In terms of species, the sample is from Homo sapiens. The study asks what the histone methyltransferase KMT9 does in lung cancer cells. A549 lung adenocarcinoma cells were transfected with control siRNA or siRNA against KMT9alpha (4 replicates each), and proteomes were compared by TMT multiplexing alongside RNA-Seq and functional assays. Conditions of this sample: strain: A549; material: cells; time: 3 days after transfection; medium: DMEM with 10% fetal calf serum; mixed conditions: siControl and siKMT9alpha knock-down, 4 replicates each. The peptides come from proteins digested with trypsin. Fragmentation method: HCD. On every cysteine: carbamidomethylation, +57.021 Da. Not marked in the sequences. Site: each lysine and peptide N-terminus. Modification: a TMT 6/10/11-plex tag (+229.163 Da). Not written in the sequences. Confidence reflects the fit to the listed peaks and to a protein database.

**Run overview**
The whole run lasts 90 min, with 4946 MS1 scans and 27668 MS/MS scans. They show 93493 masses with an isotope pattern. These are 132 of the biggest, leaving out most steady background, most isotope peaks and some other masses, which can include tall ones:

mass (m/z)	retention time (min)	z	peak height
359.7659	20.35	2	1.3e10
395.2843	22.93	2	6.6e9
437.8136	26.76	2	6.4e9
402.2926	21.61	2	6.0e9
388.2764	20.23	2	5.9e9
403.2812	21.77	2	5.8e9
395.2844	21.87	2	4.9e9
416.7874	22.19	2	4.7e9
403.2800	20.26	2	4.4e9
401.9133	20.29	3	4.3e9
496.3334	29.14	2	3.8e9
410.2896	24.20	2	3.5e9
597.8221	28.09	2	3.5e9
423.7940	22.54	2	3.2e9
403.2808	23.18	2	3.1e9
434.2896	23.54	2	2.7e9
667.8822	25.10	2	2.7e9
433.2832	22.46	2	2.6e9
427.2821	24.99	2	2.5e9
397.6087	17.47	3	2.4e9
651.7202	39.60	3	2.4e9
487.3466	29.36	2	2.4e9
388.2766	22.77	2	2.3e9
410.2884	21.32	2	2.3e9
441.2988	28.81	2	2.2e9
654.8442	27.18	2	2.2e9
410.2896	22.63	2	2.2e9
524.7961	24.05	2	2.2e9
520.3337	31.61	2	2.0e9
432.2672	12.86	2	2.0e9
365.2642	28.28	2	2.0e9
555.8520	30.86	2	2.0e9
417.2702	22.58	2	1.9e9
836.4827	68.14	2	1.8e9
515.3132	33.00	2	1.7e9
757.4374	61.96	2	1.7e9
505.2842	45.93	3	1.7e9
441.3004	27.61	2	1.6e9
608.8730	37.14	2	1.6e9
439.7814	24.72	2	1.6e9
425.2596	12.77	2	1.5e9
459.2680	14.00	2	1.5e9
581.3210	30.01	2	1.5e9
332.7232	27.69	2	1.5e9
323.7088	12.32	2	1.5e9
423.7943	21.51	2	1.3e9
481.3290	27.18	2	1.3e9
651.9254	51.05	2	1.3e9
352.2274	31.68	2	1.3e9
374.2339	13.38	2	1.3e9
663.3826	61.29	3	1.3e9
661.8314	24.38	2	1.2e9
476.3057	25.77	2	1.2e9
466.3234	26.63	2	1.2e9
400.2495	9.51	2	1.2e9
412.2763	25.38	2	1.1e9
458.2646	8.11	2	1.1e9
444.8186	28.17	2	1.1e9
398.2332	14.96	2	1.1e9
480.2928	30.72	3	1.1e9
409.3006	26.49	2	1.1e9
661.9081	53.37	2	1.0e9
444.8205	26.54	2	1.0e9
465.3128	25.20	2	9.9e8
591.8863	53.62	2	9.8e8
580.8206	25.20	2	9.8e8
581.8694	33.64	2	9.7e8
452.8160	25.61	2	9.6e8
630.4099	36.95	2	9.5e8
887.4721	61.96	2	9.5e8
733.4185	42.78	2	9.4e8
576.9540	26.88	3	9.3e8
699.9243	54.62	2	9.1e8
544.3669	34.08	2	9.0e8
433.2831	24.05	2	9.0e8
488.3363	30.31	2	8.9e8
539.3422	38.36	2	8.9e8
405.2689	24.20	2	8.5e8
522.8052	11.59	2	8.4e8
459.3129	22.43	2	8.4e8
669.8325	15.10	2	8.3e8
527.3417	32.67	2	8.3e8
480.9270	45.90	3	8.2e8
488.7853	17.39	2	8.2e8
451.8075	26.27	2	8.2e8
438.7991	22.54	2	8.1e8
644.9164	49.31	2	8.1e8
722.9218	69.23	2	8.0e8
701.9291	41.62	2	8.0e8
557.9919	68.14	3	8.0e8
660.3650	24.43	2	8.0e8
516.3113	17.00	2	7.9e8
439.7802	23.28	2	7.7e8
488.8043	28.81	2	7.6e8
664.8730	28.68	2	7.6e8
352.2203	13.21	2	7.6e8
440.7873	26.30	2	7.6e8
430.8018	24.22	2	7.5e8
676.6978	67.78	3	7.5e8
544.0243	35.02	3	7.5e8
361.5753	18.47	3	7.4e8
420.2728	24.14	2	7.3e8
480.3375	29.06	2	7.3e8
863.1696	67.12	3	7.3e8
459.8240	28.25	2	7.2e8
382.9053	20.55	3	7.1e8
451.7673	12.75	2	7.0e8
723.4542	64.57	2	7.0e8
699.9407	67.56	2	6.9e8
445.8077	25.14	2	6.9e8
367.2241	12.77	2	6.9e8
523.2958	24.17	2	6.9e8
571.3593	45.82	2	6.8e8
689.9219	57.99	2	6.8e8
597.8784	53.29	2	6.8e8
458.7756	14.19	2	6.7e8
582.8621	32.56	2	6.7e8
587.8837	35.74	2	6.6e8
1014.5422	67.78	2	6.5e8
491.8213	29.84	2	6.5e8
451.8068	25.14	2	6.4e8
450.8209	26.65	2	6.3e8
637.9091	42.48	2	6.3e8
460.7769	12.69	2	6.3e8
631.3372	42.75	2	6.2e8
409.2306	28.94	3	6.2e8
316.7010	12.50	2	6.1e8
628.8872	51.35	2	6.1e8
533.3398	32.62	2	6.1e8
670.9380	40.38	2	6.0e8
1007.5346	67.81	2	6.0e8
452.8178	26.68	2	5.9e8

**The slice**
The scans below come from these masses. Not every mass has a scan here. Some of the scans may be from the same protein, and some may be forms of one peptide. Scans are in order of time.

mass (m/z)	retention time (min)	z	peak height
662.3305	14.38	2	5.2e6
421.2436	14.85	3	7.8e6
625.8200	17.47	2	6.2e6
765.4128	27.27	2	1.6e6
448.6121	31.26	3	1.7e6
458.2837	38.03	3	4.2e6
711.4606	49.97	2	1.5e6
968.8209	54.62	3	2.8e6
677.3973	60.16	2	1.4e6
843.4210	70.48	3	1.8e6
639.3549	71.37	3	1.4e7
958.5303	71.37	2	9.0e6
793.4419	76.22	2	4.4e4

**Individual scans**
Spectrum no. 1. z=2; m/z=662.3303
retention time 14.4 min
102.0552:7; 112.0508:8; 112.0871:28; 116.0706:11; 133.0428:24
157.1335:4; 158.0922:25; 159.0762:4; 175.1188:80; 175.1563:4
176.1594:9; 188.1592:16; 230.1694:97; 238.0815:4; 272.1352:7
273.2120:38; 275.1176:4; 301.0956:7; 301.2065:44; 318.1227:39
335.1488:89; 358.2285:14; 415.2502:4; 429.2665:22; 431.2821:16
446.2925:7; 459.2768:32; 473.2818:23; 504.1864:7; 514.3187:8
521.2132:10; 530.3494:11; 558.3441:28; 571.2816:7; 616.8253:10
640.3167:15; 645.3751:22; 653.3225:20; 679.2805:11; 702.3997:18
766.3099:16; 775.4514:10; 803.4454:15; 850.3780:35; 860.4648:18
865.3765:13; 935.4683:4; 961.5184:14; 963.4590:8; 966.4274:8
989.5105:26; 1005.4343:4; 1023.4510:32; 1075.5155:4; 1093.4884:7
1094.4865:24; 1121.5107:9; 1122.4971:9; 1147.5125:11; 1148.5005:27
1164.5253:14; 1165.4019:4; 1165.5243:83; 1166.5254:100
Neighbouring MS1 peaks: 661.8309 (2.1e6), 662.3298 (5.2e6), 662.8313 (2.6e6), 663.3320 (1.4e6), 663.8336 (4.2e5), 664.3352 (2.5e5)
ID: AGTVSGTGECR
Chance of being right: 99%
Protein: Laminin subunit alpha-3 (LAMA3, Q16787)
Assigned peaks: 102.0552 immonium E, 112.0871 immonium R-NH3, 133.0428 immonium C(cam), 158.0922 y1-NH3, 159.0762 int. GT, 175.1188 y1, 230.1694 cleaved tag, 273.2120 a1, 301.2065 b1, 318.1227 y2-NH3, 335.1488 y2, 358.2285 b2, 431.2821 a3, 459.2768 b3, 504.1864 y4-NH3, 521.2132 y4, 530.3494 a4, 558.3441 b4, 645.3751 b5, 653.3225 parent-H2O++, 679.2805 y6, 702.3997 b6, 766.3099 y7, 775.4514 a7, 803.4454 b7, 860.4648 b8, 865.3765 y8, 961.5184 a9, 966.4274 y9, 989.5105 b9, 1005.4343 y10-H2O, 1023.4510 y10

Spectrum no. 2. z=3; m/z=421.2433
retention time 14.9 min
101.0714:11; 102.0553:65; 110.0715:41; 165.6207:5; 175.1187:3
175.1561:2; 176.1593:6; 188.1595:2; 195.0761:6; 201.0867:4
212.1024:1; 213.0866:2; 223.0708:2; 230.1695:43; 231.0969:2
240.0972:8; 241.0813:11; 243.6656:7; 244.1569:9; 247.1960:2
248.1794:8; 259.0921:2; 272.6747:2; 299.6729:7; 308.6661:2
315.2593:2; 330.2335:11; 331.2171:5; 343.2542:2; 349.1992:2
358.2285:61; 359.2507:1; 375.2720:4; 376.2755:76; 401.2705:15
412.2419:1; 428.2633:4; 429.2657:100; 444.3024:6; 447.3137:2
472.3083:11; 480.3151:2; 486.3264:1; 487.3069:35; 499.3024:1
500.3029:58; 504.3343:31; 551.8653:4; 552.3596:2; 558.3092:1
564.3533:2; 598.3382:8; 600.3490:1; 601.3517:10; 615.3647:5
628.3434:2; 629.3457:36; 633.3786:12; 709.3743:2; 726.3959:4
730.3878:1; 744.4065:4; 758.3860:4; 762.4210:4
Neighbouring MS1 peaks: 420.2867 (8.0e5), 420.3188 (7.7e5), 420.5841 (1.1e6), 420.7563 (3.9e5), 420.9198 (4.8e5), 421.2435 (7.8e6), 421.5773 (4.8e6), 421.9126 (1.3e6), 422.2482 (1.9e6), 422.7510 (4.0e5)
ID: QAAEEQK
Chance of being right: 99%
Protein: Cytochrome c oxidase assembly protein COX14 (COX14, Q96I36)
Assigned peaks: 101.0714 immonium Q, 102.0553 immonium E, 201.0867 int. AE, 230.1695 cleaved tag, 231.0969 int. EE-CO, 241.0813 int. EE-H2O, 244.1569 y2-NH3++, 259.0921 int. EE, 330.2335 a1, 358.2285 b1, 359.2507 y1-NH3, 376.2755 y1, 401.2705 a2, 412.2419 b2-NH3, 429.2657 b2, 472.3083 a3, 486.3264 y2-H2O, 487.3069 y2-NH3, 500.3029 b3, 504.3343 y2, 601.3517 a4, 615.3647 y3-H2O, 629.3457 b4, 633.3786 y3, 744.4065 y4-H2O, 758.3860 b5, 762.4210 y4

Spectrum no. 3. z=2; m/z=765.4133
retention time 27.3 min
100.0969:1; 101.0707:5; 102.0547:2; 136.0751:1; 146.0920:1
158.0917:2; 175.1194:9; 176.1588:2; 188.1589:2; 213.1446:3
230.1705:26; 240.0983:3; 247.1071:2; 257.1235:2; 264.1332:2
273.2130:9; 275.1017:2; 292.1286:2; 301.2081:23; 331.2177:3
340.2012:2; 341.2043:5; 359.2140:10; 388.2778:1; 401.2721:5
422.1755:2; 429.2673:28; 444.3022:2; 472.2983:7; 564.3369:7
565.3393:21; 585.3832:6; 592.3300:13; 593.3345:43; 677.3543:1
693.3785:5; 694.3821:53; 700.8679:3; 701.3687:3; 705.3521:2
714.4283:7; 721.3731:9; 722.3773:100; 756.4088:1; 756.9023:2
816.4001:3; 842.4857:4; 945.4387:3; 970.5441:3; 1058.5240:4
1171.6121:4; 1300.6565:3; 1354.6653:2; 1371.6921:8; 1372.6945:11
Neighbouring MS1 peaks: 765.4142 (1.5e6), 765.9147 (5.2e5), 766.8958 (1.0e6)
ID: EILEQQQQER
Chance of being right: 90%
Protein: Zinc finger protein 277 (ZNF277, Q9NRM2)
Assigned peaks: 101.0707 immonium Q, 102.0547 immonium E, 158.0917 y1-NH3, 175.1194 y1, 230.1705 cleaved tag, 331.2177 a1, 359.2140 b1, 444.3022 a2, 472.2983 b2, 585.3832 b3, 714.4283 b4, 756.4088 parent-H2O++, 756.9023 parent-NH3++, 816.4001 y6, 842.4857 b5, 945.4387 y7, 970.5441 b6, 1058.5240 y8, 1171.6121 y9

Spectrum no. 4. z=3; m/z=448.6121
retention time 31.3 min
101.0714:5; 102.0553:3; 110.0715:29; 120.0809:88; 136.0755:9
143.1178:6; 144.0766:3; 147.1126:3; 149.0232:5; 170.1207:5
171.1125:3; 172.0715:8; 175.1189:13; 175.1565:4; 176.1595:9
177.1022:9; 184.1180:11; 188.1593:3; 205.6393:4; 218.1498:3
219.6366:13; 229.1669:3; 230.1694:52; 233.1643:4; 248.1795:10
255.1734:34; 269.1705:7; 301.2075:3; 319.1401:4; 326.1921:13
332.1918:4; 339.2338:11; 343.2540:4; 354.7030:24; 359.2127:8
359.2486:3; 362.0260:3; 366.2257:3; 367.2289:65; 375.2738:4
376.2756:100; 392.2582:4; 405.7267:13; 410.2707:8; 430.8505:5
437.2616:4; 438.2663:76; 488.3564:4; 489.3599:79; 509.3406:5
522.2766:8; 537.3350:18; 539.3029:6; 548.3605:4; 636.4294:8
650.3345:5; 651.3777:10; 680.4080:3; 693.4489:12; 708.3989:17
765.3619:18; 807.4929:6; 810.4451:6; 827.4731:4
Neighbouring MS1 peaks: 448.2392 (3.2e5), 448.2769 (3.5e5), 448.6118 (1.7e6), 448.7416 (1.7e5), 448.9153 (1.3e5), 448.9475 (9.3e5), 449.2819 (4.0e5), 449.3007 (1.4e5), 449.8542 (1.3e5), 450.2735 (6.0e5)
ID: HAVNGFLK
Chance of being right: 99%
Protein: RNA/RNP complex-1-interacting phosphatase (DUSP11, O75319)
Assigned peaks: 110.0715 immonium H, 120.0809 immonium F, 143.1178 int. AV-CO, 144.0766 int. NG-CO, 171.1125 int. AV, 172.0715 int. NG, 184.1180 b1++, 219.6366 b2++, 230.1694 cleaved tag, 269.1705 b3++, 319.1401 int. NGF, 326.1921 b4++, 339.2338 a1, 354.7030 b5++, 359.2486 y1-NH3, 367.2289 b1, 376.2756 y1, 410.2707 a2, 438.2663 b2, 489.3599 y2, 509.3406 a3, 537.3350 b3, 636.4294 y3, 651.3777 b4, 680.4080 a5, 693.4489 y4, 708.3989 b5, 807.4929 y5

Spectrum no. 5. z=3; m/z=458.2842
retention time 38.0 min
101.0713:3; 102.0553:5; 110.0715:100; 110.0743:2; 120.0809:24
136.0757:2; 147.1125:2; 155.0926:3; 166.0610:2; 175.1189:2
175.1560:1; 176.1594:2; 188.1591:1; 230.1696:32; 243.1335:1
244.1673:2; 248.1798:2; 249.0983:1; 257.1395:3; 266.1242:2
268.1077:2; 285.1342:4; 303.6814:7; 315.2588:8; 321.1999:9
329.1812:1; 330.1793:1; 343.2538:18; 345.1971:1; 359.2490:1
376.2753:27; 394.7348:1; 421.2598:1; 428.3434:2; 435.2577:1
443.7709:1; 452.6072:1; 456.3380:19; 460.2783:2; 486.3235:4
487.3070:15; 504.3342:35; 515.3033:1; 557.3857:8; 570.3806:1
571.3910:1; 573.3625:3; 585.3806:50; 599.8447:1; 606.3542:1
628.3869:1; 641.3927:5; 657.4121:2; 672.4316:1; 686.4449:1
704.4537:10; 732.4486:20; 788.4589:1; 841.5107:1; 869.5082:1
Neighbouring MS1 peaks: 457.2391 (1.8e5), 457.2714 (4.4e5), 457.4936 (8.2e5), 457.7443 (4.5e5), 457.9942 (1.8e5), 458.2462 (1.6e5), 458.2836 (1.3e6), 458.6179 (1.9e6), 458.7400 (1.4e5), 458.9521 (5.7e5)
ID: ILEFHQK
Chance of being right: 99%
Protein: FERM, ARHGEF and pleckstrin domain-containing protein 2 (FARP2, O94887)
Assigned peaks: 101.0713 immonium Q, 102.0553 immonium E, 110.0715 immonium H, 120.0809 immonium F, 230.1696 cleaved tag, 243.1335 int. LE, 257.1395 int. FH-CO, 266.1242 int. HQ, 285.1342 int. FH, 315.2588 a1, 321.1999 y3++, 343.2538 b1, 359.2490 y1-NH3, 376.2753 y1, 394.7348 y4++, 428.3434 a2, 435.2577 b5++, 452.6072 parent-NH3+++, 456.3380 b2, 486.3235 y2-H2O, 487.3070 y2-NH3, 504.3342 y2, 557.3857 a3, 585.3806 b3, 641.3927 y3, 704.4537 a4, 732.4486 b4, 788.4589 y4, 841.5107 a5, 869.5082 b5

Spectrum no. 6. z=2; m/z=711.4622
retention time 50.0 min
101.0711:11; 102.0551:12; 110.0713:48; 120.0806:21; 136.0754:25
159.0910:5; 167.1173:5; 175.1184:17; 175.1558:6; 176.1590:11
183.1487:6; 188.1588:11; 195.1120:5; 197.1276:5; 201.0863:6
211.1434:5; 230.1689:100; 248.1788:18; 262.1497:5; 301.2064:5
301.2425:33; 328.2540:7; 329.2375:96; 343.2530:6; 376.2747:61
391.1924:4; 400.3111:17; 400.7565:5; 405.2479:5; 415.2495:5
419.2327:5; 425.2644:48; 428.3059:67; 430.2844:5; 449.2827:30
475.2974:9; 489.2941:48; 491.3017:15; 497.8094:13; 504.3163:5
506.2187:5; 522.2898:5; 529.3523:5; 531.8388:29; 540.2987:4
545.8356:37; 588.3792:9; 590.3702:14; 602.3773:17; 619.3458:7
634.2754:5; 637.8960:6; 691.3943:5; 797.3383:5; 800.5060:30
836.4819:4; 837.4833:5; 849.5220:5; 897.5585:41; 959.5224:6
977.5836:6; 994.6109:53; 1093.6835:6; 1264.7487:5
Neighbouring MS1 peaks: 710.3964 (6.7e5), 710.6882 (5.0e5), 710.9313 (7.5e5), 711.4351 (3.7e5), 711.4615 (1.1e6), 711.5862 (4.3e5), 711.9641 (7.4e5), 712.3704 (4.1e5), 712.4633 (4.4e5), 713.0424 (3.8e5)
ID: VVPPPLVDK
Chance of being right: 99%
Protein: PDZ domain-containing protein 8 (PDZD8, Q8NEN9)
Assigned peaks: 167.1173 int. PP-CO, 183.1487 int. PL-CO, 195.1120 int. PP, 197.1276 int. VP, 211.1434 int. PL, 230.1689 cleaved tag, 301.2425 a1, 329.2375 b1, 376.2747 y1, 400.3111 a2, 400.7565 y5++, 405.2479 int. PPPL, 428.3059 b2, 449.2827 y6++, 489.2941 y7-NH3++, 491.3017 y2, 497.8094 y7++, 504.3163 int. PPPLV, 522.2898 int. PPLVD, 590.3702 y3, 619.3458 int. PPPLVD, 800.5060 y5, 897.5585 y6, 977.5836 y7-NH3, 994.6109 y7, 1093.6835 y8

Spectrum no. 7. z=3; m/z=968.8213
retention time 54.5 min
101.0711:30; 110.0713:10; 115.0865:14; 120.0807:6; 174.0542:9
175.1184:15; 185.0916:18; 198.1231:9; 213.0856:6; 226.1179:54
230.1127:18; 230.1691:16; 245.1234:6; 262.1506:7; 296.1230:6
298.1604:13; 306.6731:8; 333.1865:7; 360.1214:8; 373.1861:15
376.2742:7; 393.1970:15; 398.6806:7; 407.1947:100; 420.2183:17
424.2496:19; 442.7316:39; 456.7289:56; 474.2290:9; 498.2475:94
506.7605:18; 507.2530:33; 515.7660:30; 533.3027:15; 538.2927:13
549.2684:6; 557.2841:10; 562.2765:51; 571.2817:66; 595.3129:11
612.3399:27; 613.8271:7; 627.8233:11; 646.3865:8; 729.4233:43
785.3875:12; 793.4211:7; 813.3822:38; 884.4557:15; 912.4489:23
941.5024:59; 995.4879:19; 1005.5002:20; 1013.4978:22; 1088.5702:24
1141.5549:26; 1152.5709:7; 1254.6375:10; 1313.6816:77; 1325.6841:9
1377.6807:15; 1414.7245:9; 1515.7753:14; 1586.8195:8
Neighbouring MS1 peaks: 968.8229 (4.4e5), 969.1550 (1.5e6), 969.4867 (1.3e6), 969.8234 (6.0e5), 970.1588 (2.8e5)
ID: GHNGW(diox)VTQIATTPQFPDM(ox)ILSASR
Chance of being right: 90%
Protein: Small ribosomal subunit protein RACK1 (RACK1, P63244)
Assigned peaks: 101.0711 immonium Q, 110.0713 immonium H, 120.0807 immonium F, 175.1184 y1, 185.0916 int. PD-CO, 198.1231 int. PQ-CO, 213.0856 int. PD, 226.1179 int. PQ, 230.1127 int. TQ, 230.1691 cleaved tag, 245.1234 y2-NH3, 262.1506 y2, 298.1604 b4++, 333.1865 y3, 360.1214 int. PDM(ox), 373.1861 int. PQF, 398.6806 b5-NH3++, 407.1947 b5++, 420.2183 y4, 424.2496 b2, 456.7289 b6++, 498.2475 b7-H2O++, 507.2530 b7++, 533.3027 y5, 538.2927 b3, 562.2765 b8-H2O++, 571.2817 b8++, 595.3129 b4, 627.8233 b9++, 646.3865 y6, 729.4233 y7-CH4SO, 785.3875 a5, 793.4211 y7, 813.3822 b5, 884.4557 a6, 912.4489 b6, 941.5024 y9-CH4SO, 995.4879 b7-H2O, 1005.5002 y9, 1013.4978 b7, 1088.5702 y10-CH4SO, 1141.5549 b8, 1152.5709 y10, 1254.6375 b9, 1313.6816 y12-CH4SO, 1325.6841 b10, 1377.6807 y12, 1414.7245 y13-CH4SO, 1515.7753 y14-CH4SO, 1586.8195 y15-CH4SO

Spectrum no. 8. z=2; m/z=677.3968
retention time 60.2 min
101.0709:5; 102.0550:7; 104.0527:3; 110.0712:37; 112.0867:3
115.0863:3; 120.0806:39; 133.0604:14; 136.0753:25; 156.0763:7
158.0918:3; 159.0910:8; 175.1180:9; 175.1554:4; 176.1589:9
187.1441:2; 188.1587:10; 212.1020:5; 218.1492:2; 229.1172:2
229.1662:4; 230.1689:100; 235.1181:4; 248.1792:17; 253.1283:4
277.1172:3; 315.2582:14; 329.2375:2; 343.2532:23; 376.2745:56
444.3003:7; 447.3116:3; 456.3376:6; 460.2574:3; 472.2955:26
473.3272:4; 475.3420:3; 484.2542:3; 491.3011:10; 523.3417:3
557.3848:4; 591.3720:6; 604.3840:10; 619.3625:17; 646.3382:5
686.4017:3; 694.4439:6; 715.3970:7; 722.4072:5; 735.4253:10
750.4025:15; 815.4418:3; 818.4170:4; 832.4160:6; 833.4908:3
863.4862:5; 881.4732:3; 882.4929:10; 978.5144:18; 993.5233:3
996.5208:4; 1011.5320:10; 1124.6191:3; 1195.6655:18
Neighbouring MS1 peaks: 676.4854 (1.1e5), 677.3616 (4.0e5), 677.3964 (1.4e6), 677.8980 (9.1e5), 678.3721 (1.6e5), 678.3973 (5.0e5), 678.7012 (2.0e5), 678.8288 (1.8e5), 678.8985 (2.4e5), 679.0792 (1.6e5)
ID: LEFMLDK
Chance of being right: 99%
Protein: PDZ domain-containing protein 8 (PDZD8, Q8NEN9)
Assigned peaks: 102.0550 immonium E, 104.0527 immonium M, 120.0806 immonium F, 229.1172 int. LD, 230.1689 cleaved tag, 277.1172 int. EF, 315.2582 a1, 343.2532 b1, 376.2745 y1, 444.3003 a2, 472.2955 b2, 491.3011 y2, 591.3720 a3, 604.3840 y3, 619.3625 b3, 722.4072 a4, 735.4253 y4, 750.4025 b4, 863.4862 b5, 882.4929 y5, 978.5144 b6, 993.5233 y6-H2O, 1011.5320 y6

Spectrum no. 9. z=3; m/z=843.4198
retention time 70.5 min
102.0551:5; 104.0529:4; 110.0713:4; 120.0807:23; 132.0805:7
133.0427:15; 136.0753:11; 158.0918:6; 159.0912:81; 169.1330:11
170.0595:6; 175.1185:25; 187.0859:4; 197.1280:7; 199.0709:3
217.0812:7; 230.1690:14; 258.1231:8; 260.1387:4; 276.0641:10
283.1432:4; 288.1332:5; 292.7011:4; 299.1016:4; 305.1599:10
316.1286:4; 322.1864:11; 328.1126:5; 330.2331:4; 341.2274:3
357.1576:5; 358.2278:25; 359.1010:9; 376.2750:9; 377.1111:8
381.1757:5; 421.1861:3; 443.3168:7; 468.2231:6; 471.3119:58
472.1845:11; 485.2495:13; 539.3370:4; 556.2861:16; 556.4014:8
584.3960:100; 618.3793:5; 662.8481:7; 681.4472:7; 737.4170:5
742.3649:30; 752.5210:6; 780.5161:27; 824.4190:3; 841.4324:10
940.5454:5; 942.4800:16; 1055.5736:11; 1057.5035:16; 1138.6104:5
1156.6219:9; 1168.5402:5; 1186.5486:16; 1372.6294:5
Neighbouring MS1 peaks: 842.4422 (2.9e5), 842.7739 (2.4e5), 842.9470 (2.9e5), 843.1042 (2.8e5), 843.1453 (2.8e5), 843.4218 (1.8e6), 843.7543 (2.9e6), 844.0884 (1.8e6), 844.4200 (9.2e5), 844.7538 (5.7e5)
ID: QLLPVCDTWEDTVWAYFR
Chance of being right: 99%
Protein: Nuclear pore complex protein Nup107 (NUP107, P57740)
Assigned peaks: 102.0551 immonium E, 120.0807 immonium F, 133.0427 immonium C(cam), 136.0753 immonium Y, 158.0918 y1-NH3, 159.0912 immonium W, 169.1330 int. PV-CO, 175.1185 y1, 197.1280 int. PV, 199.0709 int. DT-H2O, 217.0812 int. DT, 230.1690 cleaved tag, 258.1231 int. WA, 260.1387 int. TW-CO, 276.0641 int. CD, 288.1332 int. TW, 305.1599 y2-NH3, 316.1286 int. WE, 322.1864 y2, 330.2331 a1, 357.1576 int. PVC, 358.2278 b1, 359.1010 int. CDT-H2O, 377.1111 int. CDT, 421.1861 int. WAY, 443.3168 a2, 468.2231 y3-NH3, 471.3119 b2, 472.1845 int. PVCD, 485.2495 y3, 556.2861 y4, 556.4014 a3, 584.3960 b3, 681.4472 b4, 742.3649 y5, 752.5210 a5, 780.5161 b5, 841.4324 y6, 940.5454 b6, 942.4800 y7, 1055.5736 b7, 1057.5035 y8, 1138.6104 b8-H2O, 1156.6219 b8, 1168.5402 y9-H2O, 1186.5486 y9, 1372.6294 y10

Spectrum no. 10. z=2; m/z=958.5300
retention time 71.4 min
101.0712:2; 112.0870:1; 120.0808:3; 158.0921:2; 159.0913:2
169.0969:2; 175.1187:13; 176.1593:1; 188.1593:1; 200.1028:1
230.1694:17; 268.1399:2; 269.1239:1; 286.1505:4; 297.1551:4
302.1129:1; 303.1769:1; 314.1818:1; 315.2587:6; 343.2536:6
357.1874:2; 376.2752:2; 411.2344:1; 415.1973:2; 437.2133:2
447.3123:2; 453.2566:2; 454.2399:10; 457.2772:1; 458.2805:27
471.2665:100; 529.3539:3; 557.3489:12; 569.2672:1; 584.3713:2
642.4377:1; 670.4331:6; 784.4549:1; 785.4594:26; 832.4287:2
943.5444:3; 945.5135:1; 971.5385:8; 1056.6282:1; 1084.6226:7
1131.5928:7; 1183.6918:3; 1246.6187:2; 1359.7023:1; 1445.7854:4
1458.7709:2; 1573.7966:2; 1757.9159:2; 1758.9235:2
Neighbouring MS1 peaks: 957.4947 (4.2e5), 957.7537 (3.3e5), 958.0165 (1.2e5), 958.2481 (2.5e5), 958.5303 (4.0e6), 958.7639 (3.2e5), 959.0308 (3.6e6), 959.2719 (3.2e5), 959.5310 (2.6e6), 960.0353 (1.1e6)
ID: IDVIDWLVFDPAQR
Chance of being right: 99%
Protein: Nuclear pore complex protein Nup107 (NUP107, P57740)
Assigned peaks: 101.0712 immonium Q, 112.0870 immonium R-NH3, 120.0808 immonium F, 158.0921 y1-NH3, 159.0913 immonium W, 169.0969 int. PA, 175.1187 y1, 200.1028 int. AQ, 230.1694 cleaved tag, 286.1505 y2-NH3, 297.1551 int. PAQ, 302.1129 int. DW, 303.1769 y2, 315.2587 a1, 343.2536 b1, 357.1874 y3-NH3, 415.1973 int. IDW, 453.2566 y4-H2O, 454.2399 y4-NH3, 458.2805 b2, 471.2665 y4, 529.3539 a3, 557.3489 b3, 569.2672 y5-NH3, 642.4377 a4, 670.4331 b4, 785.4594 b5, 832.4287 y7, 943.5444 a6, 945.5135 y8, 971.5385 b6, 1056.6282 a7, 1084.6226 b7, 1131.5928 y9, 1183.6918 b8, 1246.6187 y10, 1359.7023 y11, 1445.7854 b10, 1458.7709 y12, 1573.7966 y13

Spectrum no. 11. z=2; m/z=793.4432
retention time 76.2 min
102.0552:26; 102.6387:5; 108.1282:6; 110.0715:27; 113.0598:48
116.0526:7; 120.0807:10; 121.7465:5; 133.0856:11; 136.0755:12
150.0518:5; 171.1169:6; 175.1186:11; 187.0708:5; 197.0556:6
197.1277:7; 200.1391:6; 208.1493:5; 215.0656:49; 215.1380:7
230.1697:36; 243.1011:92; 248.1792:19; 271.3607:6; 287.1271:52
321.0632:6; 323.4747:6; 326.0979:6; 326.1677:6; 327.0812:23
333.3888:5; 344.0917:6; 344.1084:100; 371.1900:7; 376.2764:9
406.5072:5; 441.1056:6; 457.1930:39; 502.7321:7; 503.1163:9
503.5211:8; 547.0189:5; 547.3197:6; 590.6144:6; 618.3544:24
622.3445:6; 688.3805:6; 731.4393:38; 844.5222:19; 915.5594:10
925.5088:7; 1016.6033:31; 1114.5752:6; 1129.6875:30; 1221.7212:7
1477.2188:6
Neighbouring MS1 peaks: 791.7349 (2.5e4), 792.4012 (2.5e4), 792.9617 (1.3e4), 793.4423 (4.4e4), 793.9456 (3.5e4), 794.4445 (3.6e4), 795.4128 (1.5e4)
ID: not identified

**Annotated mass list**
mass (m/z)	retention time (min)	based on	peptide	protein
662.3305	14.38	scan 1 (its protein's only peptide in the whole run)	AGTVSGTGECR	LAMA3 (rests on one peptide)
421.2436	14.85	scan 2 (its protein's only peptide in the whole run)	QAAEEQK	COX14 (rests on one peptide)
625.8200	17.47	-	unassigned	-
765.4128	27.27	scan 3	EILEQQQQER	ZNF277
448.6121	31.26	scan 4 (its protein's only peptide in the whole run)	HAVNGFLK	DUSP11 (rests on one peptide)
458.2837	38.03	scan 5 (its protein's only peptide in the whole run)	ILEFHQK	FARP2 (rests on one peptide)
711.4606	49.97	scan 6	VVPPPLVDK	PDZD8
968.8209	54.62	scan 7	GHNGW(diox)VTQIATTPQFPDM(ox)ILSASR	RACK1
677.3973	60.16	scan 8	LEFMLDK	PDZD8
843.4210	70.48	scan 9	QLLPVCDTWEDTVWAYFR	NUP107
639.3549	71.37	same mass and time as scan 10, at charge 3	IDVIDWLVFDPAQR	NUP107
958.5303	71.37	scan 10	IDVIDWLVFDPAQR	NUP107
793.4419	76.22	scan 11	unassigned	-

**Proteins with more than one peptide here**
- Scans 6 and 8: 2 peptides of PDZ domain-containing protein 8 (PDZD8, Q8NEN9). These scans cover residues 622-630 and 1036-1042 of its 1154 residues.
- Scans 9 and 10: 2 peptides of Nuclear pore complex protein Nup107 (NUP107, P57740). These scans cover residues 437-454 and 672-685 of its 925 residues.